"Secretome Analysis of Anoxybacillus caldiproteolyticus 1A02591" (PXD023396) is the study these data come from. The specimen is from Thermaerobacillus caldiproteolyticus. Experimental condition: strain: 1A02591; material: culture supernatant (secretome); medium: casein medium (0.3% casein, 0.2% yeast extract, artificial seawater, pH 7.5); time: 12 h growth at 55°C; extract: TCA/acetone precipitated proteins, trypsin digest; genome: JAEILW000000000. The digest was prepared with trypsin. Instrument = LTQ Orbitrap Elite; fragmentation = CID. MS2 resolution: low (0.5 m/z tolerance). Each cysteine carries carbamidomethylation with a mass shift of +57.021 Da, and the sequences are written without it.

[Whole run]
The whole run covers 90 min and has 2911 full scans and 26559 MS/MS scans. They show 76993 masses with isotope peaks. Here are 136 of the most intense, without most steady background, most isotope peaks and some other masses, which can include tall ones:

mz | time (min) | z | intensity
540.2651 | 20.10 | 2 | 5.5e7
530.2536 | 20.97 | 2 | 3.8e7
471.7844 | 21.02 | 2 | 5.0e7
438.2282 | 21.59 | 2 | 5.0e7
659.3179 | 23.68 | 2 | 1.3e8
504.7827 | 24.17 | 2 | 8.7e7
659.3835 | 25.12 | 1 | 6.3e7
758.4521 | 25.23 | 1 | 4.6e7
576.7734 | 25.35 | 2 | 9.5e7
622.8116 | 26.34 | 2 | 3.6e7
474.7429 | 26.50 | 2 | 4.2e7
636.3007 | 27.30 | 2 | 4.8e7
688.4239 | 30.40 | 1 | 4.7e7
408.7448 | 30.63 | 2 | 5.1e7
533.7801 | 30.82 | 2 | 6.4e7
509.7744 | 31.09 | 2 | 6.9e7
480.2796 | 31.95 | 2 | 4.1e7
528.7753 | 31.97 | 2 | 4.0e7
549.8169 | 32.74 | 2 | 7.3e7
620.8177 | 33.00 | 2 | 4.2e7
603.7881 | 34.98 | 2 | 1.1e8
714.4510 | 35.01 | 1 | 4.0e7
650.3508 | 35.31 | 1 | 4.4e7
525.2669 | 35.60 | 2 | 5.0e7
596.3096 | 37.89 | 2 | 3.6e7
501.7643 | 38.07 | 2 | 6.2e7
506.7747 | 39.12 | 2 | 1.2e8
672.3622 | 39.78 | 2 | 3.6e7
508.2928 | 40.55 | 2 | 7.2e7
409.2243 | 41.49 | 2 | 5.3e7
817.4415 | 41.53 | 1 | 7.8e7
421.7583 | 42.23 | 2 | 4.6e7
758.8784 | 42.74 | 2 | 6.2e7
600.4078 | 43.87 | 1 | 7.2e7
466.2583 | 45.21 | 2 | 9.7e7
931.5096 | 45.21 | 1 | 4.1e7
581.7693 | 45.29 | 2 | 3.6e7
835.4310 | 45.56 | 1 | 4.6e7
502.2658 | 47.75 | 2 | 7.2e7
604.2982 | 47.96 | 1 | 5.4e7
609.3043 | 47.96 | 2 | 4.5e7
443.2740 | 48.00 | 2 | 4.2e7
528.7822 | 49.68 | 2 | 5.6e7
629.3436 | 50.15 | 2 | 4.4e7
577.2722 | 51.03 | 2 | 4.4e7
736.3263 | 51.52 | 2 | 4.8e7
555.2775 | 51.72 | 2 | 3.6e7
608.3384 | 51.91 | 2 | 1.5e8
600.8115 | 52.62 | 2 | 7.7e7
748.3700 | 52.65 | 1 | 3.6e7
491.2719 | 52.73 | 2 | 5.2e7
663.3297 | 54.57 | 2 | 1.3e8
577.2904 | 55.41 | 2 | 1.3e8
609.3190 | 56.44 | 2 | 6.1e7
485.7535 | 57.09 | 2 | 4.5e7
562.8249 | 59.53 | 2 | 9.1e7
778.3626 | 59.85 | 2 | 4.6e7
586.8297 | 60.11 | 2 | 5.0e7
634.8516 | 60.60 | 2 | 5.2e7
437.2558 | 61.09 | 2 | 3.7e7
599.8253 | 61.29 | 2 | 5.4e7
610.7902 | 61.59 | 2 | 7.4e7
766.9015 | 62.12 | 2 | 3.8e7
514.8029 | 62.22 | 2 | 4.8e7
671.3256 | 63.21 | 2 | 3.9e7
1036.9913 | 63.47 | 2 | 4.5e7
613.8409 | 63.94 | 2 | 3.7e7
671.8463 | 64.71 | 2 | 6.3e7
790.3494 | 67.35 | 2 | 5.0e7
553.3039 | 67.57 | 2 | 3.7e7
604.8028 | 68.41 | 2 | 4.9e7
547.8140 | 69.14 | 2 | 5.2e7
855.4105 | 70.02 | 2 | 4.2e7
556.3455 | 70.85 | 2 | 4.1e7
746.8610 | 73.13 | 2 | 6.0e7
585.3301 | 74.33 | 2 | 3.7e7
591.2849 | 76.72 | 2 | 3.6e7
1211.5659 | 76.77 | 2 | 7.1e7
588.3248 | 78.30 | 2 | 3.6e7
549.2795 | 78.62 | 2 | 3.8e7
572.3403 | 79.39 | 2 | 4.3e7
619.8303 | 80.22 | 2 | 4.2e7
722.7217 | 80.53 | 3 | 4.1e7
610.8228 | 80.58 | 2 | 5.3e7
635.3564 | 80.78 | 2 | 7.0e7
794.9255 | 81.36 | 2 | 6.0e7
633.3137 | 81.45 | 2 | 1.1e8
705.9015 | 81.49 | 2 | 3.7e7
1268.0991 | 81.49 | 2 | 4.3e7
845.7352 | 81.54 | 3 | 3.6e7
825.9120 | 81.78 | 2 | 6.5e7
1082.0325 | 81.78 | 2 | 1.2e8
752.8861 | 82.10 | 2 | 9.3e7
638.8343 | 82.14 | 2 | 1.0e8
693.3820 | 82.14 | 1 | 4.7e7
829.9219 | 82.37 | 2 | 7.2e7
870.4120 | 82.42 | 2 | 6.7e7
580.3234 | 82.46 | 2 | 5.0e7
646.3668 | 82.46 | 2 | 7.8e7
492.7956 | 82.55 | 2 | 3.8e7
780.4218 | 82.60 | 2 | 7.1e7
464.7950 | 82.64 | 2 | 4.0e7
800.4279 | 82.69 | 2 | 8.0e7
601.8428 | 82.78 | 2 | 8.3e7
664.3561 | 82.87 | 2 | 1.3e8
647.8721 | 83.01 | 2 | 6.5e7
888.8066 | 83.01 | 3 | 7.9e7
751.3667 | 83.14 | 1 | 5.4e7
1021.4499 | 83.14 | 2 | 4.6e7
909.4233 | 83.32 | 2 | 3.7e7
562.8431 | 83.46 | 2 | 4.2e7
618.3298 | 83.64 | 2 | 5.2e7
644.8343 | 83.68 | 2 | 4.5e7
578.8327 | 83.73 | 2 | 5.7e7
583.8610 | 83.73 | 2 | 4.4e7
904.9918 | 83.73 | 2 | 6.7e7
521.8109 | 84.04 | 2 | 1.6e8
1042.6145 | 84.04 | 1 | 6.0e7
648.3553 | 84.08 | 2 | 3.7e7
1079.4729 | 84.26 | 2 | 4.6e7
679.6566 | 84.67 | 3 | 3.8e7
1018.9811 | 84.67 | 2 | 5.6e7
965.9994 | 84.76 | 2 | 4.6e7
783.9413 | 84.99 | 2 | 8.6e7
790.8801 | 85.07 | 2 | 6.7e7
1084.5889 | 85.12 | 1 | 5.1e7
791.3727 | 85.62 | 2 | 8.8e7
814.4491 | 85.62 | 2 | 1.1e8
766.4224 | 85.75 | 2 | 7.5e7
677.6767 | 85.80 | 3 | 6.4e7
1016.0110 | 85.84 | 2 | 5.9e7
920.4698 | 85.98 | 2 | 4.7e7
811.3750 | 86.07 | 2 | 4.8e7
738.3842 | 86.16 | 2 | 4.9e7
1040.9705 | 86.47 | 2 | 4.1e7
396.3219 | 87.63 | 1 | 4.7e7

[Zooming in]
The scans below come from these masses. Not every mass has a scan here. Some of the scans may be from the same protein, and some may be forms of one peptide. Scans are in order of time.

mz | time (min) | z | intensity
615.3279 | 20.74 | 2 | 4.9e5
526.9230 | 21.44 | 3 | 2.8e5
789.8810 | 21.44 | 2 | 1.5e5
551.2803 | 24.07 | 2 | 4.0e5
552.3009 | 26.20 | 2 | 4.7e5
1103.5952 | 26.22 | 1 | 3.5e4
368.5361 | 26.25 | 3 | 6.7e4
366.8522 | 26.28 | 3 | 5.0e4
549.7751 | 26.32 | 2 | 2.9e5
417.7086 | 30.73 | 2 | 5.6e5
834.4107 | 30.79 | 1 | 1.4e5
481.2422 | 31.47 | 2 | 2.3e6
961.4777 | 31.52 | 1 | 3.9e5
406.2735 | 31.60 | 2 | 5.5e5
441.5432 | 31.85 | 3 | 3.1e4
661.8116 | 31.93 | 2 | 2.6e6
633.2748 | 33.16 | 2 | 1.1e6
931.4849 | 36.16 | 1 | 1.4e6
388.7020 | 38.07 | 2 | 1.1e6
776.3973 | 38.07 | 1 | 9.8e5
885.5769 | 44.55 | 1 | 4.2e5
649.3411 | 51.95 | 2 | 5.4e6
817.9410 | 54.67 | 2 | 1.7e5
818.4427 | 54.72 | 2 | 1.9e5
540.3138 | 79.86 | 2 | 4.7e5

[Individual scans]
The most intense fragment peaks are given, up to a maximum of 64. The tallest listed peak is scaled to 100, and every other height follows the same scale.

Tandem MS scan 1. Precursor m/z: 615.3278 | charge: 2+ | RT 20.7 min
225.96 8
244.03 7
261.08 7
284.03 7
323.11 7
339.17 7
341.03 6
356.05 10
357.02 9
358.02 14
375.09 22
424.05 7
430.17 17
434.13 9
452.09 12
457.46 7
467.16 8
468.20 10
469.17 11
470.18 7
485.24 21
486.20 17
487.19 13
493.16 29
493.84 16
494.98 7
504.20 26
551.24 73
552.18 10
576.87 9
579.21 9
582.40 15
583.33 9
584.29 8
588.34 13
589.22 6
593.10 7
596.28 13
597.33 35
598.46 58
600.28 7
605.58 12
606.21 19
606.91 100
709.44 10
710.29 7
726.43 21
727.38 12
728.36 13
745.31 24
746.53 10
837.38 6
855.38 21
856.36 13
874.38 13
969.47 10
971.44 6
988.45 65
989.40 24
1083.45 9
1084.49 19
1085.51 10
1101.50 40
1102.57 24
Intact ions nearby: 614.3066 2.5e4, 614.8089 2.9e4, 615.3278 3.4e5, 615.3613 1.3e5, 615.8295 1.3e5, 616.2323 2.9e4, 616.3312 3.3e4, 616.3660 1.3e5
Proposed sequence: KINEQIENNK
Match confidence: high
Lower-ranked matches: none in contention
From: DUF2536 domain-containing protein (HNR31_000336, A0A7V9Z3W0, Thermaerobacillus caldiproteolyticus)
Peak annotations:
225.96 8 n/a
244.03 7 y2-NH3+
261.08 7 y2+
284.03 7 n/a
323.11 7 n/a
339.17 7 b3-NH3+
341.03 6 n/a
356.05 10 b3+
357.02 9 n/a
358.02 14 n/a
375.09 22 y3+
424.05 7 n/a
430.17 17 n/a
434.13 9 n/a
452.09 12 n/a
457.46 7 n/a
467.16 8 b4-H2O+
468.20 10 b4-NH3+
469.17 11 n/a
470.18 7 n/a
485.24 21 b4+
486.20 17 n/a
487.19 13 n/a
493.16 29 n/a
493.84 16 n/a
494.98 7 n/a
504.20 26 y4+
551.24 73 y9++
552.18 10 n/a
576.87 9 n/a
579.21 9 n/a
582.40 15 n/a
583.33 9 n/a
584.29 8 n/a
588.34 13 n/a
589.22 6 n/a
593.10 7 n/a
596.28 13 b5-NH3+
597.33 35 n/a
598.46 58 n/a
600.28 7 y5-NH3+
605.58 12 n/a
606.21 19 precursor-H2O++
606.91 100 n/a
709.44 10 b6-NH3+
710.29 7 n/a
726.43 21 b6+
727.38 12 n/a
728.36 13 y6-NH3+
745.31 24 y6+
746.53 10 n/a
837.38 6 b7-H2O+
855.38 21 b7+
856.36 13 n/a
874.38 13 y7+
969.47 10 b8+
971.44 6 y8-NH3+
988.45 65 y8+
989.40 24 y8+ iso1
1083.45 9 b9+
1084.49 19 y9-NH3+
1085.51 10 y9-NH3+ iso1
1101.50 40 y9+
1102.57 24 y9+ iso1

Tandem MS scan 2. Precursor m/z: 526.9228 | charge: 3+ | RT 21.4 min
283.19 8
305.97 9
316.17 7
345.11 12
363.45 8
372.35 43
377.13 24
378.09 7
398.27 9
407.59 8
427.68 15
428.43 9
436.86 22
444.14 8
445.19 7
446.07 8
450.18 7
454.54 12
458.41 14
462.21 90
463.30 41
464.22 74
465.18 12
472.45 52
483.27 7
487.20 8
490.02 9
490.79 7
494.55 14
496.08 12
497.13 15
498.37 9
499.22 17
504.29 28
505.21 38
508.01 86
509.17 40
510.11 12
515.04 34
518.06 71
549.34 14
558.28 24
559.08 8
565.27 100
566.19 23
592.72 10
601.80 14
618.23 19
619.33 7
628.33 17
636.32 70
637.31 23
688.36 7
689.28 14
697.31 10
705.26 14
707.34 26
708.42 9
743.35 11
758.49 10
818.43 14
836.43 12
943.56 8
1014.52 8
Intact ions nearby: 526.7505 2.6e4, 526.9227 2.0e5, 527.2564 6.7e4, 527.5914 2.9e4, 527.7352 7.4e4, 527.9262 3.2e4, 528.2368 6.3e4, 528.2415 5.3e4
Proposed sequence: GKKNEADEAATSAMR
Match confidence: high
Lower-ranked matches: none in contention
From: Fructose-1,6-bisphosphatase (HNR31_001224, A0A7V9Z5J4, Thermaerobacillus caldiproteolyticus)
Peak annotations:
283.19 8 y5++
305.97 9 n/a
316.17 7 n/a
345.11 12 n/a
363.45 8 n/a
372.35 43 b7++
377.13 24 y3+
378.09 7 y3+ iso1
398.27 9 n/a
407.59 8 n/a
427.68 15 b8-H2O++
428.43 9 n/a
436.86 22 b8++
444.14 8 n/a
445.19 7 n/a
446.07 8 n/a
450.18 7 n/a
454.54 12 n/a
458.41 14 n/a
462.21 90 n/a
463.30 41 n/a
464.22 74 y4+
465.18 12 y4+ iso1
472.45 52 b9++
483.27 7 n/a
487.20 8 n/a
490.02 9 n/a
490.79 7 n/a
494.55 14 n/a
496.08 12 n/a
497.13 15 n/a
498.37 9 n/a
499.22 17 n/a
504.29 28 n/a
505.21 38 n/a
508.01 86 b10++ or y14+++
509.17 40 n/a
510.11 12 n/a
515.04 34 n/a
518.06 71 n/a
549.34 14 b11-H2O++
558.28 24 b11++
559.08 8 n/a
565.27 100 y5+
566.19 23 y5+ iso1
592.72 10 n/a
601.80 14 b12++
618.23 19 n/a
619.33 7 n/a
628.33 17 b6+
636.32 70 y6+
637.31 23 n/a
688.36 7 y13-H2O++
689.28 14 n/a
697.31 10 y13++
705.26 14 n/a
707.34 26 y7+
708.42 9 y7+ iso1
743.35 11 b7+
758.49 10 n/a
818.43 14 n/a
836.43 12 y8+
943.56 8 b9+
1014.52 8 b10+

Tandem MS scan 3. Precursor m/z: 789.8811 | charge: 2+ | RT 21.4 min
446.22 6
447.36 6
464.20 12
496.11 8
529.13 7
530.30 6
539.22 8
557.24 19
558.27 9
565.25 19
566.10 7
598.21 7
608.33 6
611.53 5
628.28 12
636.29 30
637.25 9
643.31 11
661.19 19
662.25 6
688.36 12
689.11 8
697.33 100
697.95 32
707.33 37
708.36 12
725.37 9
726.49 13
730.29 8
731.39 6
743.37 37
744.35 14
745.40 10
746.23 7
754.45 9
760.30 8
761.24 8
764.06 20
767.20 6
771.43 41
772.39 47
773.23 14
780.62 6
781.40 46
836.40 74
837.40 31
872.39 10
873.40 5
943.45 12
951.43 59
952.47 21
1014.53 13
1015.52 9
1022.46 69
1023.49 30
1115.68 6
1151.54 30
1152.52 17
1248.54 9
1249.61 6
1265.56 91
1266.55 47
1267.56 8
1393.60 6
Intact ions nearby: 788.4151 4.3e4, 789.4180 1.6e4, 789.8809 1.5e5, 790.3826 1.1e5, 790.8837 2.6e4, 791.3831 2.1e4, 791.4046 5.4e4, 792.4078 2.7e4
Same neutral mass as scan 2, at another charge and at about the same time. Shared peaks include scan 2's b9+, b10+, y4+, y5+, y6+, y7+, y8+ and y13++.
Proposed sequence: GKKNEADEAATSAMR
Match confidence: high
Lower-ranked matches: none in contention
From: Fructose-1,6-bisphosphatase (HNR31_001224, A0A7V9Z5J4, Thermaerobacillus caldiproteolyticus)
Peak annotations:
446.22 6 y4-H2O+
447.36 6 n/a
464.20 12 y4+
496.11 8 n/a
529.13 7 n/a
530.30 6 n/a
539.22 8 b5-H2O+
557.24 19 b5+
558.27 9 b5+ iso1
565.25 19 y5+
566.10 7 y5+ iso1
598.21 7 n/a
608.33 6 n/a
611.53 5 n/a
628.28 12 b6+
636.29 30 y6+
637.25 9 y6+ iso1
643.31 11 n/a
661.19 19 n/a
662.25 6 n/a
688.36 12 y13-H2O++
689.11 8 n/a
697.33 100 y13++
697.95 32 n/a
707.33 37 y7+
708.36 12 y7+ iso1
725.37 9 b7-H2O+
726.49 13 n/a
730.29 8 n/a
731.39 6 n/a
743.37 37 b7+
744.35 14 b7+ iso1
745.40 10 n/a
746.23 7 n/a
754.45 9 n/a
760.30 8 n/a
761.24 8 n/a
764.06 20 n/a
767.20 6 n/a
771.43 41 n/a
772.39 47 n/a
773.23 14 n/a
780.62 6 n/a
781.40 46 n/a
836.40 74 y8+
837.40 31 y8+ iso1
872.39 10 b8+
873.40 5 b8+ iso1
943.45 12 b9+
951.43 59 y9+
952.47 21 y9+ iso1
1014.53 13 b10+
1015.52 9 b10+ iso1
1022.46 69 y10+
1023.49 30 y10+ iso1
1115.68 6 b11+
1151.54 30 y11+
1152.52 17 y11+ iso1
1248.54 9 y12-NH3+
1249.61 6 y12-NH3+ iso1
1265.56 91 y12+
1266.55 47 y12+ iso1
1267.56 8 n/a
1393.60 6 y13+

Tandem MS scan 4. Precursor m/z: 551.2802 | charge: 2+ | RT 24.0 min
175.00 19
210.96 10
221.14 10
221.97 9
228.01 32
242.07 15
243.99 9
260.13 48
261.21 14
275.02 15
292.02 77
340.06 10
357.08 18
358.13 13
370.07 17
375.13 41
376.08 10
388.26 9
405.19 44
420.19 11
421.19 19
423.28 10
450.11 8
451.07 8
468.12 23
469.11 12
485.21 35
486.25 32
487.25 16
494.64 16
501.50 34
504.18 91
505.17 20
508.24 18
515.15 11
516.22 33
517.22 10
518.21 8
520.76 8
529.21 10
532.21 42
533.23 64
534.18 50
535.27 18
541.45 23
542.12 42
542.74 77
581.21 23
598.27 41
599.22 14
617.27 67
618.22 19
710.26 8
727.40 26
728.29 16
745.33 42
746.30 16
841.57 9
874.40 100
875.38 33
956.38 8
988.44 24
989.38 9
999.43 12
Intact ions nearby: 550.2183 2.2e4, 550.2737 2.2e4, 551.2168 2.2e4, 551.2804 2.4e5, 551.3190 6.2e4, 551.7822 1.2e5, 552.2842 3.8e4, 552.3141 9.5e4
Relative to scan 1, the neutral mass is about 128.10 Da lighter. The peaks in common include that scan's y3+, y4+, y6+, y7+ and y8+. Moved by the same mass: scan 1's b3+ to 228.01 (b2+ here), b4+ to 357.08 (b3+ here), b6+ to 598.27 (b5+ here), b7+ to 727.40 (b6+ here).
Proposed sequence: INEQIENNK
Match confidence: high
Lower-ranked matches: none in contention
From: DUF2536 domain-containing protein (HNR31_000336, A0A7V9Z3W0, Thermaerobacillus caldiproteolyticus)
Peak annotations:
175.00 19 n/a
210.96 10 b2-NH3+
221.14 10 n/a
221.97 9 n/a
228.01 32 b2+
242.07 15 n/a
243.99 9 n/a
260.13 48 n/a
261.21 14 n/a
275.02 15 n/a
292.02 77 n/a
340.06 10 b3-NH3+
357.08 18 b3+
358.13 13 n/a
370.07 17 n/a
375.13 41 y3+
376.08 10 y3+ iso1
388.26 9 n/a
405.19 44 n/a
420.19 11 n/a
421.19 19 n/a
423.28 10 n/a
450.11 8 n/a
451.07 8 n/a
468.12 23 b4-NH3+
469.11 12 n/a
485.21 35 b4+
486.25 32 n/a
487.25 16 n/a
494.64 16 y8++
501.50 34 n/a
504.18 91 y4+
505.17 20 y4+ iso1
508.24 18 n/a
515.15 11 n/a
516.22 33 n/a
517.22 10 n/a
518.21 8 n/a
520.76 8 n/a
529.21 10 n/a
532.21 42 n/a
533.23 64 n/a
534.18 50 n/a
535.27 18 n/a
541.45 23 n/a
542.12 42 precursor-H2O++
542.74 77 n/a
581.21 23 b5-NH3+
598.27 41 b5+
599.22 14 n/a
617.27 67 y5+
618.22 19 y5+ iso1
710.26 8 b6-NH3+
727.40 26 b6+
728.29 16 n/a
745.33 42 y6+
746.30 16 y6+ iso1
841.57 9 n/a
874.40 100 y7+
875.38 33 y7+ iso1
956.38 8 n/a
988.44 24 y8+
989.38 9 y8+ iso1
999.43 12 n/a

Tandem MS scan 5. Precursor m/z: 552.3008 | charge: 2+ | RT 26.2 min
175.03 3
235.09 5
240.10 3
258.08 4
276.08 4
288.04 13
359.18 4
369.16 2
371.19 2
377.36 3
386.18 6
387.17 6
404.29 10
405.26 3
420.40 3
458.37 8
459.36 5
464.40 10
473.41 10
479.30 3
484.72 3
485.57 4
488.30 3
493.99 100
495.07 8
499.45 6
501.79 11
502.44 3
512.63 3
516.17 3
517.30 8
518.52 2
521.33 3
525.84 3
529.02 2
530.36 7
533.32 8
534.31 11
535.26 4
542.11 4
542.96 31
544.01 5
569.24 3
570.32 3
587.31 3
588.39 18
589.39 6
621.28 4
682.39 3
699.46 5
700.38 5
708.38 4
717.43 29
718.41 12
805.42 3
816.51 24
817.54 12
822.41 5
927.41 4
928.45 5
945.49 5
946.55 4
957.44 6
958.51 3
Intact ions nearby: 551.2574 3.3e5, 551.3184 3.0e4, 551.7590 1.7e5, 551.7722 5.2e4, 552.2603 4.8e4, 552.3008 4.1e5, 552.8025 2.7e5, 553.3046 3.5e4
Proposed sequence: TGEVEALKEK
Match confidence: high
Lower-ranked matches: none in contention
From: Lon protease (lon, A0A7V9Z442, Thermaerobacillus caldiproteolyticus)
Peak annotations:
175.03 3 n/a
235.09 5 n/a
240.10 3 n/a
258.08 4 n/a
276.08 4 y2+
288.04 13 b3+
359.18 4 n/a
369.16 2 b4-H2O+
371.19 2 n/a
377.36 3 n/a
386.18 6 y3-H2O+
387.17 6 n/a
404.29 10 y3+
405.26 3 y3+ iso1
420.40 3 n/a
458.37 8 n/a
459.36 5 n/a
464.40 10 y8-H2O++
473.41 10 y8++
479.30 3 n/a
484.72 3 n/a
485.57 4 n/a
488.30 3 n/a
493.99 100 n/a
495.07 8 n/a
499.45 6 n/a
501.79 11 y9++
502.44 3 n/a
512.63 3 n/a
516.17 3 b5+
517.30 8 y4+
518.52 2 n/a
521.33 3 n/a
525.84 3 n/a
529.02 2 n/a
530.36 7 n/a
533.32 8 n/a
534.31 11 n/a
535.26 4 n/a
542.11 4 n/a
542.96 31 precursor-H2O++
544.01 5 n/a
569.24 3 b6-H2O+
570.32 3 n/a
587.31 3 b6+
588.39 18 y5+
589.39 6 y5+ iso1
621.28 4 n/a
682.39 3 b7-H2O+
699.46 5 y6-H2O+
700.38 5 n/a
708.38 4 n/a
717.43 29 y6+
718.41 12 y6+ iso1
805.42 3 n/a
816.51 24 y7+
817.54 12 y7+ iso1
822.41 5 n/a
927.41 4 y8-H2O+
928.45 5 y8-NH3+
945.49 5 y8+
946.55 4 y8+ iso1
957.44 6 b9+
958.51 3 b9+ iso1

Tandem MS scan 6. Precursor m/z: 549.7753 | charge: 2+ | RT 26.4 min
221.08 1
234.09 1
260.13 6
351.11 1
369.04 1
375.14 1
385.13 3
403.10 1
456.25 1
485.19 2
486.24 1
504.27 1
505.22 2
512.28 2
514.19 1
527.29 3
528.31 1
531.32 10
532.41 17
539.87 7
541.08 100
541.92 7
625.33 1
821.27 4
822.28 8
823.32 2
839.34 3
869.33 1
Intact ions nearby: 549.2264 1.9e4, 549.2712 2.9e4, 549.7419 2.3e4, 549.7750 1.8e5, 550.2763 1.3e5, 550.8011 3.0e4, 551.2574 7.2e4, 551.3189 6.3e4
Proposed sequence: QTEDIHDIK
Match confidence: high
Lower-ranked matches: none in contention
From: Lon protease (lon, A0A7V9Z442, Thermaerobacillus caldiproteolyticus)
Peak annotations:
221.08 1 n/a
234.09 1 n/a
260.13 6 y2+
351.11 1 n/a
369.04 1 n/a
375.14 1 n/a
385.13 3 n/a
403.10 1 n/a
456.25 1 n/a
485.19 2 n/a
486.24 1 n/a
504.27 1 n/a
505.22 2 n/a
512.28 2 y4+
514.19 1 n/a
527.29 3 n/a
528.31 1 n/a
531.32 10 n/a
532.41 17 n/a
539.87 7 n/a
541.08 100 precursor-H2O++
541.92 7 n/a
625.33 1 n/a
821.27 4 b7-H2O+
822.28 8 b7-NH3+
823.32 2 b7-NH3+ iso1
839.34 3 b7+
869.33 1 n/a

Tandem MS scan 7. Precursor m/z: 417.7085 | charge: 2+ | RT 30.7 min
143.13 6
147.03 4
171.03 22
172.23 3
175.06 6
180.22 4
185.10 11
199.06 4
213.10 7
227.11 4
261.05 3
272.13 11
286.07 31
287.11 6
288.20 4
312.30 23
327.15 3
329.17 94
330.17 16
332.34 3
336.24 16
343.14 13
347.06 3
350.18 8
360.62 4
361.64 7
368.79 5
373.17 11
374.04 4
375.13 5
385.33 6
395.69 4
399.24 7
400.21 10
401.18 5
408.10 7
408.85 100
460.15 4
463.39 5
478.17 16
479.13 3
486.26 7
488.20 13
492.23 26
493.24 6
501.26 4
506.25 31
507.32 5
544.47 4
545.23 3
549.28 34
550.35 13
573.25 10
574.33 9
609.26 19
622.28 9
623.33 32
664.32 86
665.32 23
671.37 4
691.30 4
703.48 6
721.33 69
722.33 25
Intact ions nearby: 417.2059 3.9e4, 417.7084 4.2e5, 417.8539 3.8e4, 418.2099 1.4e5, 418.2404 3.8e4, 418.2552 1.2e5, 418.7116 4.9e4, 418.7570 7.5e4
Proposed sequence: LGN[Deamidated]GYGPR
Match confidence: high
Lower-ranked matches: none in contention
From: Fructose-1,6-bisphosphatase (HNR31_001224, A0A7V9Z5J4, Thermaerobacillus caldiproteolyticus)
Peak annotations:
143.13 6 a2+
147.03 4 n/a
171.03 22 b2+
172.23 3 n/a
175.06 6 y1+
180.22 4 n/a
185.10 11 n/a
199.06 4 n/a
213.10 7 n/a
227.11 4 n/a
261.05 3 n/a
272.13 11 y2+
286.07 31 b3+
287.11 6 n/a
288.20 4 n/a
312.30 23 n/a
327.15 3 n/a
329.17 94 y3+
330.17 16 n/a
332.34 3 n/a
336.24 16 n/a
343.14 13 b4+
347.06 3 n/a
350.18 8 n/a
360.62 4 n/a
361.64 7 n/a
368.79 5 n/a
373.17 11 n/a
374.04 4 n/a
375.13 5 n/a
385.33 6 n/a
395.69 4 n/a
399.24 7 n/a
400.21 10 n/a
401.18 5 n/a
408.10 7 n/a
408.85 100 precursor-H2O++
460.15 4 n/a
463.39 5 n/a
478.17 16 a5+
479.13 3 n/a
486.26 7 n/a
488.20 13 b5-H2O+
492.23 26 y4+
493.24 6 y4+ iso1
501.26 4 n/a
506.25 31 b5+
507.32 5 b5+ iso1
544.47 4 n/a
545.23 3 n/a
549.28 34 y5+
550.35 13 y5+ iso1
573.25 10 n/a
574.33 9 n/a
609.26 19 n/a
622.28 9 n/a
623.33 32 n/a
664.32 86 y6+
665.32 23 y6+ iso1
671.37 4 n/a
691.30 4 n/a
703.48 6 n/a
721.33 69 y7+
722.33 25 y7+ iso1

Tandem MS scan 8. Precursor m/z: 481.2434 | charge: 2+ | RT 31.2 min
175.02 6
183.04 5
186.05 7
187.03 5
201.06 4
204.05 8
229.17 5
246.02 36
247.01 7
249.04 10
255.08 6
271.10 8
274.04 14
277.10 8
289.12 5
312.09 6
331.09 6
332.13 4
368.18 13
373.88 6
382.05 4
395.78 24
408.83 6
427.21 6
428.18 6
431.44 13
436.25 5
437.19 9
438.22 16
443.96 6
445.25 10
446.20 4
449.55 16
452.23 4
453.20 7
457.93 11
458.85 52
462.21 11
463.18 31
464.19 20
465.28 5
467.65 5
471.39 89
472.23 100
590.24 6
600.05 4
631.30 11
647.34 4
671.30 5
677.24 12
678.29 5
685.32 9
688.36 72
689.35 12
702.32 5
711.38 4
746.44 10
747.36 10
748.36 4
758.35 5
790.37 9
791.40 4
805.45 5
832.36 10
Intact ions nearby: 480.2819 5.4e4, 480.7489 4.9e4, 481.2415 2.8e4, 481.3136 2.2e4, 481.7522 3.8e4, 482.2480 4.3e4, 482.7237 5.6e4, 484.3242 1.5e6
Proposed sequence: CLGGEIQGK
Match confidence: high
Lower-ranked matches: none in contention
From: Fructose-1,6-bisphosphatase (HNR31_001224, A0A7V9Z5J4, Thermaerobacillus caldiproteolyticus)
Peak annotations:
175.02 6 n/a
183.04 5 n/a
186.05 7 y2-H2O+
187.03 5 n/a
201.06 4 n/a
204.05 8 y2+
229.17 5 n/a
246.02 36 a2+
247.01 7 n/a
249.04 10 n/a
255.08 6 n/a
271.10 8 n/a
274.04 14 b2+
277.10 8 n/a
289.12 5 n/a
312.09 6 n/a
331.09 6 b3+
332.13 4 n/a
368.18 13 n/a
373.88 6 n/a
382.05 4 n/a
395.78 24 n/a
408.83 6 n/a
427.21 6 n/a
428.18 6 y4-NH3+
431.44 13 n/a
436.25 5 n/a
437.19 9 n/a
438.22 16 n/a
443.96 6 n/a
445.25 10 y4+
446.20 4 n/a
449.55 16 n/a
452.23 4 n/a
453.20 7 n/a
457.93 11 n/a
458.85 52 n/a
462.21 11 n/a
463.18 31 n/a
464.19 20 n/a
465.28 5 n/a
467.65 5 n/a
471.39 89 n/a
472.23 100 precursor-H2O++
590.24 6 n/a
600.05 4 n/a
631.30 11 y6+
647.34 4 n/a
671.30 5 y7-NH3+
677.24 12 n/a
678.29 5 n/a
685.32 9 n/a
688.36 72 y7+
689.35 12 y7+ iso1
702.32 5 n/a
711.38 4 n/a
746.44 10 n/a
747.36 10 n/a
748.36 4 n/a
758.35 5 b7+
790.37 9 n/a
791.40 4 n/a
805.45 5 n/a
832.36 10 n/a

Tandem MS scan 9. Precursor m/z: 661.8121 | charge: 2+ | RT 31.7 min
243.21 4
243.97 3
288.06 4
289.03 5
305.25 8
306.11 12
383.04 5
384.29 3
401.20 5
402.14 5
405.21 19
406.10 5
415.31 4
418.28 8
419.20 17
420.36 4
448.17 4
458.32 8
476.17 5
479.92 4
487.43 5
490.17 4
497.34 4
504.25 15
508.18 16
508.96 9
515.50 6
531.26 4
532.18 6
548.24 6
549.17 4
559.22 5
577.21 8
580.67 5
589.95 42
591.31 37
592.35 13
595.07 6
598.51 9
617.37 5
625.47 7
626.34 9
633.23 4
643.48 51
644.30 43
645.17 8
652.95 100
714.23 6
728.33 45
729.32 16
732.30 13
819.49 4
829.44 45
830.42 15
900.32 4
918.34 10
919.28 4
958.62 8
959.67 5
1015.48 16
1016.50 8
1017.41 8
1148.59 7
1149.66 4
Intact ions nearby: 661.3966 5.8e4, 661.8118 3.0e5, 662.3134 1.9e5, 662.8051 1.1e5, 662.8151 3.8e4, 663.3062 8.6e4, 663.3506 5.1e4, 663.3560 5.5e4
Proposed sequence: GSYGETHSVVMR
Match confidence: high
Lower-ranked matches: none in contention
From: Fructose-1,6-bisphosphatase (HNR31_001224, A0A7V9Z5J4, Thermaerobacillus caldiproteolyticus)
Peak annotations:
243.21 4 n/a
243.97 3 n/a
288.06 4 y2-H2O+
289.03 5 y2-NH3+
305.25 8 n/a
306.11 12 y2+
383.04 5 n/a
384.29 3 n/a
401.20 5 n/a
402.14 5 n/a
405.21 19 y3+
406.10 5 y3+ iso1
415.31 4 y7++
418.28 8 n/a
419.20 17 n/a
420.36 4 n/a
448.17 4 n/a
458.32 8 n/a
476.17 5 b5-H2O+
479.92 4 n/a
487.43 5 n/a
490.17 4 n/a
497.34 4 n/a
504.25 15 y4+
508.18 16 y9++
508.96 9 n/a
515.50 6 n/a
531.26 4 n/a
532.18 6 n/a
548.24 6 n/a
549.17 4 n/a
559.22 5 n/a
577.21 8 b6-H2O+
580.67 5 n/a
589.95 42 y10++
591.31 37 y5+
592.35 13 y5+ iso1
595.07 6 b6+
598.51 9 n/a
617.37 5 n/a
625.47 7 n/a
626.34 9 n/a
633.23 4 y11++
643.48 51 n/a
644.30 43 n/a
645.17 8 n/a
652.95 100 precursor-H2O++
714.23 6 b7-H2O+
728.33 45 y6+
729.32 16 y6+ iso1
732.30 13 b7+
819.49 4 n/a
829.44 45 y7+
830.42 15 y7+ iso1
900.32 4 b9-H2O+
918.34 10 b9+
919.28 4 b9+ iso1
958.62 8 n/a
959.67 5 n/a
1015.48 16 y9+
1016.50 8 y9+ iso1
1017.41 8 n/a
1148.59 7 b11+
1149.66 4 b11+ iso1

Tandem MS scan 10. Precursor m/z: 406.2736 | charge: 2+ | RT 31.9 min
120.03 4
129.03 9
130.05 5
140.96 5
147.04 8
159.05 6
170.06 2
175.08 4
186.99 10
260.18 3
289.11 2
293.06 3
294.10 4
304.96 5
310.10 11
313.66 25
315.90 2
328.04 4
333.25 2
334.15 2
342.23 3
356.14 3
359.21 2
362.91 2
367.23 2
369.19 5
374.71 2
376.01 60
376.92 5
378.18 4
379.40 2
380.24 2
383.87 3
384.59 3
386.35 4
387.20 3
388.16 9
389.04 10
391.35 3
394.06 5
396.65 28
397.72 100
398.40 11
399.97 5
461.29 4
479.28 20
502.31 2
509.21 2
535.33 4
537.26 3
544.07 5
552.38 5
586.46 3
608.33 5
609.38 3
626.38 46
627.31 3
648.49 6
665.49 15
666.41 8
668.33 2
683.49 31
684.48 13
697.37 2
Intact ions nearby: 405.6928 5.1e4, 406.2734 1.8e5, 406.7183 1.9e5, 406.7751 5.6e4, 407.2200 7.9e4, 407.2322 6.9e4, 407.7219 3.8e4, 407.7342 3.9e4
Proposed sequence: KPNLVIK
Match confidence: fairly high
Lower-ranked matches: none in contention
From: Fructose-1,6-bisphosphatase (HNR31_001224, A0A7V9Z5J4, Thermaerobacillus caldiproteolyticus)
Peak annotations:
120.03 4 n/a
129.03 9 y1-H2O+
130.05 5 n/a
140.96 5 n/a
147.04 8 y1+
159.05 6 n/a
170.06 2 n/a
175.08 4 n/a
186.99 10 n/a
260.18 3 y2+
289.11 2 n/a
293.06 3 n/a
294.10 4 n/a
304.96 5 n/a
310.10 11 n/a
313.66 25 n/a
315.90 2 n/a
328.04 4 n/a
333.25 2 n/a
334.15 2 n/a
342.23 3 n/a
356.14 3 n/a
359.21 2 y3+
362.91 2 n/a
367.23 2 n/a
369.19 5 n/a
374.71 2 n/a
376.01 60 n/a
376.92 5 n/a
378.18 4 n/a
379.40 2 n/a
380.24 2 n/a
383.87 3 n/a
384.59 3 n/a
386.35 4 n/a
387.20 3 n/a
388.16 9 n/a
389.04 10 n/a
391.35 3 n/a
394.06 5 n/a
396.65 28 n/a
397.72 100 precursor-H2O++
398.40 11 n/a
399.97 5 n/a
461.29 4 n/a
479.28 20 n/a
502.31 2 n/a
509.21 2 n/a
535.33 4 b5-NH3+
537.26 3 n/a
544.07 5 n/a
552.38 5 b5+
586.46 3 y5+
608.33 5 n/a
609.38 3 n/a
626.38 46 n/a
627.31 3 n/a
648.49 6 b6-NH3+
665.49 15 b6+
666.41 8 b6+ iso1
668.33 2 n/a
683.49 31 y6+
684.48 13 y6+ iso1
697.37 2 n/a

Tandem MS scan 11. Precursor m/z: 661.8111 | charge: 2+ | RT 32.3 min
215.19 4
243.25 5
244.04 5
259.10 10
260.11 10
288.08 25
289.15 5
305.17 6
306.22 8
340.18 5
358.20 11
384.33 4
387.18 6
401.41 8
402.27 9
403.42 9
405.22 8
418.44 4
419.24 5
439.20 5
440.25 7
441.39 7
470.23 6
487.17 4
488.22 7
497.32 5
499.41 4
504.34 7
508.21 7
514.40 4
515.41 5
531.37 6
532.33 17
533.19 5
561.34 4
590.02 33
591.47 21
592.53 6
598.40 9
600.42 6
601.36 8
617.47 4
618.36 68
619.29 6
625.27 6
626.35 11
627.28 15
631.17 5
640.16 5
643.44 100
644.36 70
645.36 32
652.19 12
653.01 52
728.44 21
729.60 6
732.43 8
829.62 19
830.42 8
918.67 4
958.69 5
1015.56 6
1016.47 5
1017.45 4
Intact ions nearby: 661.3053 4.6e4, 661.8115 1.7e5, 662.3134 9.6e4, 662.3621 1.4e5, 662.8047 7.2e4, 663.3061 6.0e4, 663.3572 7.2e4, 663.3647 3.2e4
The same precursor as scan 9. The peaks in common include that scan's y2+, y3+, y4+, y5+, y6+, y7+, y9+ and y10++.
Proposed sequence: GSYGETHSVVMR
Match confidence: high
Lower-ranked matches: none in contention
From: Fructose-1,6-bisphosphatase (HNR31_001224, A0A7V9Z5J4, Thermaerobacillus caldiproteolyticus)
Peak annotations:
215.19 4 n/a
243.25 5 n/a
244.04 5 n/a
259.10 10 n/a
260.11 10 n/a
288.08 25 y2-H2O+
289.15 5 n/a
305.17 6 n/a
306.22 8 y2+
340.18 5 n/a
358.20 11 n/a
384.33 4 n/a
387.18 6 n/a
401.41 8 n/a
402.27 9 n/a
403.42 9 n/a
405.22 8 y3+
418.44 4 n/a
419.24 5 n/a
439.20 5 n/a
440.25 7 n/a
441.39 7 n/a
470.23 6 n/a
487.17 4 n/a
488.22 7 n/a
497.32 5 n/a
499.41 4 n/a
504.34 7 y4+
508.21 7 n/a
514.40 4 n/a
515.41 5 n/a
531.37 6 n/a
532.33 17 n/a
533.19 5 n/a
561.34 4 n/a
590.02 33 y10++
591.47 21 y5+
592.53 6 y5+ iso1
598.40 9 n/a
600.42 6 n/a
601.36 8 n/a
617.47 4 n/a
618.36 68 n/a
619.29 6 n/a
625.27 6 n/a
626.35 11 n/a
627.28 15 n/a
631.17 5 n/a
640.16 5 n/a
643.44 100 n/a
644.36 70 n/a
645.36 32 n/a
652.19 12 n/a
653.01 52 precursor-H2O++
728.44 21 y6+
729.60 6 y6+ iso1
732.43 8 b7+
829.62 19 y7+
830.42 8 y7+ iso1
918.67 4 b9+
958.69 5 y8+
1015.56 6 y9+
1016.47 5 y9+ iso1
1017.45 4 n/a

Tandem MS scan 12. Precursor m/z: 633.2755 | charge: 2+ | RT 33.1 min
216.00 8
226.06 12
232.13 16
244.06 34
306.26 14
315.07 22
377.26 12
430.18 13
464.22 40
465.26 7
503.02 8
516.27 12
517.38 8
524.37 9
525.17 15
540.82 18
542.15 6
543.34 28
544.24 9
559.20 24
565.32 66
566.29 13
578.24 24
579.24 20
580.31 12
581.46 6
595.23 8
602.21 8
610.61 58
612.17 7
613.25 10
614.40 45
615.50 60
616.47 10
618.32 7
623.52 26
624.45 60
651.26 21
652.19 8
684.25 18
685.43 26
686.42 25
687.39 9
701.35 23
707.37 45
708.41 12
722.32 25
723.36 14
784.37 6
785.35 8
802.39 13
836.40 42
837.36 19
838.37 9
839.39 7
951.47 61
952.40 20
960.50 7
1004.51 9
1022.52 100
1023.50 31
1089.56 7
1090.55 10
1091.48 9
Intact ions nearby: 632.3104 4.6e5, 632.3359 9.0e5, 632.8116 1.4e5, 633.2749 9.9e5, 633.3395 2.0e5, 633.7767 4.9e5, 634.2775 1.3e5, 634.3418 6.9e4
Against scan 2, the neutral mass is about 313.21 Da lighter. Recurring here: that scan's y3+, y4+, y5+, y7+ and y8+. Shifted by that mass: that scan's b6+ to 315.07 (b3+ here), b7+ to 430.18 (b4+ here), b10+ to 701.35 (b7+ here).
Proposed sequence: NEADEAATSAMR
Match confidence: high
Lower-ranked matches: none in contention
From: Fructose-1,6-bisphosphatase (HNR31_001224, A0A7V9Z5J4, Thermaerobacillus caldiproteolyticus)
Peak annotations:
216.00 8 n/a
226.06 12 b2-H2O+
232.13 16 n/a
244.06 34 b2+
306.26 14 y2+
315.07 22 b3+
377.26 12 y3+
430.18 13 b4+
464.22 40 y4+
465.26 7 y4+ iso1
503.02 8 n/a
516.27 12 n/a
517.38 8 n/a
524.37 9 n/a
525.17 15 n/a
540.82 18 n/a
542.15 6 b5-NH3+
543.34 28 n/a
544.24 9 n/a
559.20 24 b5+
565.32 66 y5+
566.29 13 y5+ iso1
578.24 24 n/a
579.24 20 n/a
580.31 12 n/a
581.46 6 n/a
595.23 8 n/a
602.21 8 a6+
610.61 58 n/a
612.17 7 b6-H2O+
613.25 10 b6-NH3+
614.40 45 n/a
615.50 60 n/a
616.47 10 n/a
618.32 7 y6-H2O+
623.52 26 n/a
624.45 60 precursor-H2O++
651.26 21 n/a
652.19 8 n/a
684.25 18 b7-NH3+
685.43 26 n/a
686.42 25 n/a
687.39 9 n/a
701.35 23 b7+
707.37 45 y7+
708.41 12 y7+ iso1
722.32 25 n/a
723.36 14 n/a
784.37 6 b8-H2O+
785.35 8 b8-NH3+
802.39 13 b8+
836.40 42 y8+
837.36 19 y8+ iso1
838.37 9 n/a
839.39 7 n/a
951.47 61 y9+
952.40 20 y9+ iso1
960.50 7 b10+
1004.51 9 n/a
1022.52 100 y10+
1023.50 31 y10+ iso1
1089.56 7 n/a
1090.55 10 n/a
1091.48 9 n/a

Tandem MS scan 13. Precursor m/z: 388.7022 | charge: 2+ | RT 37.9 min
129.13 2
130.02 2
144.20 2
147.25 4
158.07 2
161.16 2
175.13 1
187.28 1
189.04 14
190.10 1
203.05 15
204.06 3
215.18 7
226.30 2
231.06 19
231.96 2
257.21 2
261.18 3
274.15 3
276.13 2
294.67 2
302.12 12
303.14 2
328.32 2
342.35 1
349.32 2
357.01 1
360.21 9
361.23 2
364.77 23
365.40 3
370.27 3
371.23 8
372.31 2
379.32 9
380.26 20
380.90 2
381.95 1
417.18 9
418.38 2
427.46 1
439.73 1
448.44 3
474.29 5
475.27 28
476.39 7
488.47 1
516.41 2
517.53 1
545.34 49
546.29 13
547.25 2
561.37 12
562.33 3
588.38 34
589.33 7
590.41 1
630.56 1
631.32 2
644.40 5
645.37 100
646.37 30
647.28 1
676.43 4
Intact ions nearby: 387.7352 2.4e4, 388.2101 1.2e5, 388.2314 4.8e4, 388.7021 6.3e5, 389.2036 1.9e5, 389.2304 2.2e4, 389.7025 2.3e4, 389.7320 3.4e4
Proposed sequence: MGIDVNK
Match confidence: high
Lower-ranked matches: none in contention
From: Fructose-1,6-bisphosphatase (HNR31_001224, A0A7V9Z5J4, Thermaerobacillus caldiproteolyticus)
Peak annotations:
129.13 2 y1-H2O+
130.02 2 n/a
144.20 2 n/a
147.25 4 y1+
158.07 2 n/a
161.16 2 a2+
175.13 1 n/a
187.28 1 n/a
189.04 14 b2+
190.10 1 n/a
203.05 15 n/a
204.06 3 n/a
215.18 7 n/a
226.30 2 n/a
231.06 19 n/a
231.96 2 n/a
257.21 2 n/a
261.18 3 y2+
274.15 3 a3+
276.13 2 n/a
294.67 2 y5++
302.12 12 b3+
303.14 2 n/a
328.32 2 n/a
342.35 1 n/a
349.32 2 n/a
357.01 1 n/a
360.21 9 y3+
361.23 2 y3+ iso1
364.77 23 n/a
365.40 3 n/a
370.27 3 n/a
371.23 8 n/a
372.31 2 n/a
379.32 9 n/a
380.26 20 n/a
380.90 2 n/a
381.95 1 n/a
417.18 9 b4+
418.38 2 n/a
427.46 1 n/a
439.73 1 n/a
448.44 3 n/a
474.29 5 n/a
475.27 28 y4+
476.39 7 y4+ iso1
488.47 1 n/a
516.41 2 n/a
517.53 1 n/a
545.34 49 n/a
546.29 13 n/a
547.25 2 n/a
561.37 12 n/a
562.33 3 n/a
588.38 34 y5+
589.33 7 y5+ iso1
590.41 1 n/a
630.56 1 n/a
631.32 2 n/a
644.40 5 n/a
645.37 100 y6+
646.37 30 y6+ iso1
647.28 1 n/a
676.43 4 n/a

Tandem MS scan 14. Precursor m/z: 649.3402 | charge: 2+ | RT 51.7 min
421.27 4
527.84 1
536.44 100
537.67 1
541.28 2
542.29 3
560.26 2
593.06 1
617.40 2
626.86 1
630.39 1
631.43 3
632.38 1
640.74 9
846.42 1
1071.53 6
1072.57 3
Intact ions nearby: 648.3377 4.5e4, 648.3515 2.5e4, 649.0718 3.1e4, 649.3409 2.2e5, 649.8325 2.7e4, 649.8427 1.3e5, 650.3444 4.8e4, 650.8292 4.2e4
Proposed sequence: LLPQNDAELER
Match confidence: fairly high
Lower-ranked matches: none in contention
From: Fructose-1,6-bisphosphatase (HNR31_001224, A0A7V9Z5J4, Thermaerobacillus caldiproteolyticus)
Peak annotations:
421.27 4 n/a
527.84 1 n/a
536.44 100 y9++
537.67 1 n/a
541.28 2 n/a
542.29 3 n/a
560.26 2 n/a
593.06 1 n/a
617.40 2 n/a
626.86 1 n/a
630.39 1 n/a
631.43 3 n/a
632.38 1 n/a
640.74 9 n/a
846.42 1 n/a
1071.53 6 y9+
1072.57 3 y9+ iso1

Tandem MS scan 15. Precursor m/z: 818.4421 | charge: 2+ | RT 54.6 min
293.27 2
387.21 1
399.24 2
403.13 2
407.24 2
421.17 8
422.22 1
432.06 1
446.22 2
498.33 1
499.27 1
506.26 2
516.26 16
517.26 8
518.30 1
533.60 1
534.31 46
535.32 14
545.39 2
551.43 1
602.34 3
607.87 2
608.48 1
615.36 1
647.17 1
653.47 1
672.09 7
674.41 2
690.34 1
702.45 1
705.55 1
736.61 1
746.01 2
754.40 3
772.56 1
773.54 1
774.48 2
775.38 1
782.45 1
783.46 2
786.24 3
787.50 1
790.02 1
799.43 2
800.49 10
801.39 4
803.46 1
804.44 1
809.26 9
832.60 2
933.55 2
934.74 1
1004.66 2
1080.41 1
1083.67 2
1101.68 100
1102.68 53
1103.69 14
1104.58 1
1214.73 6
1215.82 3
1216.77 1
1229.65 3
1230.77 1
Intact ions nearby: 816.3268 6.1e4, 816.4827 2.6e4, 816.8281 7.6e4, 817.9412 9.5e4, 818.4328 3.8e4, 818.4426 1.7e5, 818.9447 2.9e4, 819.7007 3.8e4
Proposed sequence: YEKIPATSAESAVIR picked at isotope +1
Match confidence: high
Lower-ranked matches: none in contention
From: Lon protease (lon, A0A7V9Z442, Thermaerobacillus caldiproteolyticus)
Peak annotations:
293.27 2 n/a
387.21 1 n/a
399.24 2 n/a
403.13 2 b3-H2O+
407.24 2 n/a
421.17 8 b3+
422.22 1 b3+ iso1
432.06 1 n/a
446.22 2 n/a
498.33 1 n/a
499.27 1 n/a
506.26 2 n/a
516.26 16 b4-H2O+
517.26 8 n/a
518.30 1 n/a
533.60 1 n/a
534.31 46 b4+
535.32 14 b4+ iso1
545.39 2 y5+
551.43 1 n/a
602.34 3 n/a
607.87 2 y12++
608.48 1 n/a
615.36 1 n/a
647.17 1 n/a
653.47 1 n/a
672.09 7 y13++
674.41 2 n/a
690.34 1 n/a
702.45 1 n/a
705.55 1 n/a
736.61 1 n/a
746.01 2 n/a
754.40 3 n/a
772.56 1 n/a
773.54 1 n/a
774.48 2 n/a
775.38 1 n/a
782.45 1 n/a
783.46 2 n/a
786.24 3 n/a
787.50 1 n/a
790.02 1 n/a
799.43 2 n/a
800.49 10 n/a
801.39 4 n/a
803.46 1 n/a
804.44 1 n/a
809.26 9 precursor-H2O++
832.60 2 y8+
933.55 2 n/a
934.74 1 n/a
1004.66 2 n/a
1080.41 1 n/a
1083.67 2 n/a
1101.68 100 y11+
1102.68 53 y11+ iso1
1103.69 14 n/a
1104.58 1 n/a
1214.73 6 y12+
1215.82 3 y12+ iso1
1216.77 1 n/a
1229.65 3 n/a
1230.77 1 n/a

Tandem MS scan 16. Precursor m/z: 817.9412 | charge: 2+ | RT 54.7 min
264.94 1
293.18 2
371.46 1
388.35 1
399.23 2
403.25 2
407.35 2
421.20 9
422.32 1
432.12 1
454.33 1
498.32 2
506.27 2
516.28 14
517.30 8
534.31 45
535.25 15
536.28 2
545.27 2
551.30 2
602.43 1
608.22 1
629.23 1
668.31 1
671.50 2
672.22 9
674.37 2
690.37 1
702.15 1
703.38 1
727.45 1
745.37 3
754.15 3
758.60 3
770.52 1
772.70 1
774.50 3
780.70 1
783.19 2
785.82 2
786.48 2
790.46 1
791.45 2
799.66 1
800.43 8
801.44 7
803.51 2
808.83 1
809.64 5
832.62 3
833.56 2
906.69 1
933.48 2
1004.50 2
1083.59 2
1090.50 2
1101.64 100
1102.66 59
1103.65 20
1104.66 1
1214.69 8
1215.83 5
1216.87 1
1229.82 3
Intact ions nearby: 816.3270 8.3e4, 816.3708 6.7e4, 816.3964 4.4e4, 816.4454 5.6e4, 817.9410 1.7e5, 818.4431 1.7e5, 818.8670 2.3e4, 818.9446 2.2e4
Proposed sequence: YEKIPATSAESAVIR
Match confidence: high
Lower-ranked matches: none in contention
From: Lon protease (lon, A0A7V9Z442, Thermaerobacillus caldiproteolyticus)
Peak annotations:
264.94 1 n/a
293.18 2 n/a
371.46 1 n/a
388.35 1 n/a
399.23 2 n/a
403.25 2 n/a
407.35 2 n/a
421.20 9 b3+
422.32 1 b3+ iso1
432.12 1 n/a
454.33 1 n/a
498.32 2 n/a
506.27 2 n/a
516.28 14 b4-H2O+
517.30 8 n/a
534.31 45 b4+
535.25 15 b4+ iso1
536.28 2 n/a
545.27 2 y5+
551.30 2 n/a
602.43 1 n/a
608.22 1 n/a
629.23 1 n/a
668.31 1 n/a
671.50 2 n/a
672.22 9 y13++
674.37 2 n/a
690.37 1 n/a
702.15 1 n/a
703.38 1 n/a
727.45 1 n/a
745.37 3 y7+
754.15 3 n/a
758.60 3 n/a
770.52 1 n/a
772.70 1 n/a
774.50 3 n/a
780.70 1 n/a
783.19 2 n/a
785.82 2 n/a
786.48 2 n/a
790.46 1 n/a
791.45 2 n/a
799.66 1 n/a
800.43 8 n/a
801.44 7 n/a
803.51 2 b7+
808.83 1 n/a
809.64 5 n/a
832.62 3 n/a
833.56 2 n/a
906.69 1 n/a
933.48 2 n/a
1004.50 2 y10+
1083.59 2 y11-H2O+
1090.50 2 n/a
1101.64 100 y11+
1102.66 59 y11+ iso1
1103.65 20 n/a
1104.66 1 n/a
1214.69 8 y12+
1215.83 5 y12+ iso1
1216.87 1 n/a
1229.82 3 n/a

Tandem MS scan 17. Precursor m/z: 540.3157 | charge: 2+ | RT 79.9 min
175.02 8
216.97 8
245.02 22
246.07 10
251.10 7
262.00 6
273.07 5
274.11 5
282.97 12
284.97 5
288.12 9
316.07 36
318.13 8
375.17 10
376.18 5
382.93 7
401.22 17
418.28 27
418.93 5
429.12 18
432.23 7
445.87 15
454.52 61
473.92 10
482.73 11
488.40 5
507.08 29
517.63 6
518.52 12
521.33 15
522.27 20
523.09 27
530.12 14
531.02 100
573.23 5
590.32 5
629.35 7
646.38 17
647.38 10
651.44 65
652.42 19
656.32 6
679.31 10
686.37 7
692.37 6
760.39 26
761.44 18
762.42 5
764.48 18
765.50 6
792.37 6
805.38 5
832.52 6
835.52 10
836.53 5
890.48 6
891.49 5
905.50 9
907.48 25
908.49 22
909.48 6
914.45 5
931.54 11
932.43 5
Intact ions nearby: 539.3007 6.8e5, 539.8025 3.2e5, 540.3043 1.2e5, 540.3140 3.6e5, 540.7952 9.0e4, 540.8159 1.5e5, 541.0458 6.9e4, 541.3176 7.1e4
Proposed sequence: DEAILHIIR
Match confidence: high
Lower-ranked matches: none in contention
From: Lon protease (lon, A0A7V9Z442, Thermaerobacillus caldiproteolyticus)
Peak annotations:
175.02 8 y1+
216.97 8 a2+
245.02 22 b2+
246.07 10 n/a
251.10 7 n/a
262.00 6 n/a
273.07 5 n/a
274.11 5 n/a
282.97 12 n/a
284.97 5 n/a
288.12 9 y2+ or a3+
316.07 36 b3+
318.13 8 n/a
375.17 10 n/a
376.18 5 n/a
382.93 7 n/a
401.22 17 y3+
418.28 27 y7++
418.93 5 n/a
429.12 18 b4+
432.23 7 n/a
445.87 15 n/a
454.52 61 n/a
473.92 10 n/a
482.73 11 y8++
488.40 5 n/a
507.08 29 n/a
517.63 6 n/a
518.52 12 n/a
521.33 15 n/a
522.27 20 n/a
523.09 27 n/a
530.12 14 n/a
531.02 100 precursor-H2O++
573.23 5 n/a
590.32 5 n/a
629.35 7 n/a
646.38 17 n/a
647.38 10 n/a
651.44 65 y5+
652.42 19 y5+ iso1
656.32 6 n/a
679.31 10 b6+
686.37 7 n/a
692.37 6 n/a
760.39 26 n/a
761.44 18 n/a
762.42 5 n/a
764.48 18 y6+
765.50 6 y6+ iso1
792.37 6 b7+
805.38 5 n/a
832.52 6 n/a
835.52 10 y7+
836.53 5 y7+ iso1
890.48 6 n/a
891.49 5 n/a
905.50 9 b8+
907.48 25 n/a
908.49 22 n/a
909.48 6 n/a
914.45 5 n/a
931.54 11 n/a
932.43 5 n/a

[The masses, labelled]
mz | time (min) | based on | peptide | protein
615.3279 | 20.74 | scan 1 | KINEQIENNK | DUF2536 domain-containing protein (A0A7V9Z3W0)
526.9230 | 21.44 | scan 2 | GKKNEADEAATSAMR | Fructose-1,6-bisphosphatase (A0A7V9Z5J4)
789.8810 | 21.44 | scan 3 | GKKNEADEAATSAMR | Fructose-1,6-bisphosphatase (A0A7V9Z5J4)
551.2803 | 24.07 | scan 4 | INEQIENNK | DUF2536 domain-containing protein (A0A7V9Z3W0)
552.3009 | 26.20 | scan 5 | TGEVEALKEK | lon
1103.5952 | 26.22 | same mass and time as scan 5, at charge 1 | TGEVEALKEK | lon
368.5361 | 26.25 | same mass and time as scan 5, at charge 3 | TGEVEALKEK | lon
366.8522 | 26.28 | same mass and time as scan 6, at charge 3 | QTEDIHDIK | lon
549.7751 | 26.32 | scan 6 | QTEDIHDIK | lon
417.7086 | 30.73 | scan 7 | LGN[Deamidated]GYGPR | Fructose-1,6-bisphosphatase (A0A7V9Z5J4)
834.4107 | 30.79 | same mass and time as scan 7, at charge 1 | LGN[Deamidated]GYGPR | Fructose-1,6-bisphosphatase (A0A7V9Z5J4)
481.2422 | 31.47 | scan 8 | CLGGEIQGK | Fructose-1,6-bisphosphatase (A0A7V9Z5J4)
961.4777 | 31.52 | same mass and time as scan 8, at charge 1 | CLGGEIQGK | Fructose-1,6-bisphosphatase (A0A7V9Z5J4)
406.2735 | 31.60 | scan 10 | KPNLVIK | Fructose-1,6-bisphosphatase (A0A7V9Z5J4)
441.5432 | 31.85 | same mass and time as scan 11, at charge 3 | GSYGETHSVVMR | Fructose-1,6-bisphosphatase (A0A7V9Z5J4)
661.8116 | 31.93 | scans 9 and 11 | GSYGETHSVVMR | Fructose-1,6-bisphosphatase (A0A7V9Z5J4)
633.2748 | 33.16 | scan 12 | NEADEAATSAMR | Fructose-1,6-bisphosphatase (A0A7V9Z5J4)
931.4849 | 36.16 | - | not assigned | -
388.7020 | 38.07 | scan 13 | MGIDVNK | Fructose-1,6-bisphosphatase (A0A7V9Z5J4)
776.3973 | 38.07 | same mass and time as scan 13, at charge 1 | MGIDVNK | Fructose-1,6-bisphosphatase (A0A7V9Z5J4)
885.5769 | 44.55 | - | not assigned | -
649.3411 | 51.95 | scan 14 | LLPQNDAELER | Fructose-1,6-bisphosphatase (A0A7V9Z5J4)
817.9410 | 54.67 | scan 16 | YEKIPATSAESAVIR | lon
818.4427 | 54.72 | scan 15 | YEKIPATSAESAVIR picked at isotope +1 | lon
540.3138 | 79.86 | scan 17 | DEAILHIIR | lon

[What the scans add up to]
- Scans 1 and 4: 2 peptides of DUF2536 domain-containing protein (HNR31_000336, A0A7V9Z3W0, Thermaerobacillus caldiproteolyticus). These scans cover residues 26-35 of its 68 residues.
- Scans 2, 3, 7, 8, 9, 10, 11, 12, 13 and 14: 8 peptides of Fructose-1,6-bisphosphatase (HNR31_001224, A0A7V9Z5J4, Thermaerobacillus caldiproteolyticus). These scans cover residues 27-41, 72-79, 223-242, 246-252, 285-296 and 314-320 of its 320 residues.
- Scans 5, 6, 15, 16 and 17: 4 peptides of Lon protease (lon, A0A7V9Z442, Thermaerobacillus caldiproteolyticus). These scans cover residues 246-255, 276-290, 304-312 and 524-532 of its 774 residues.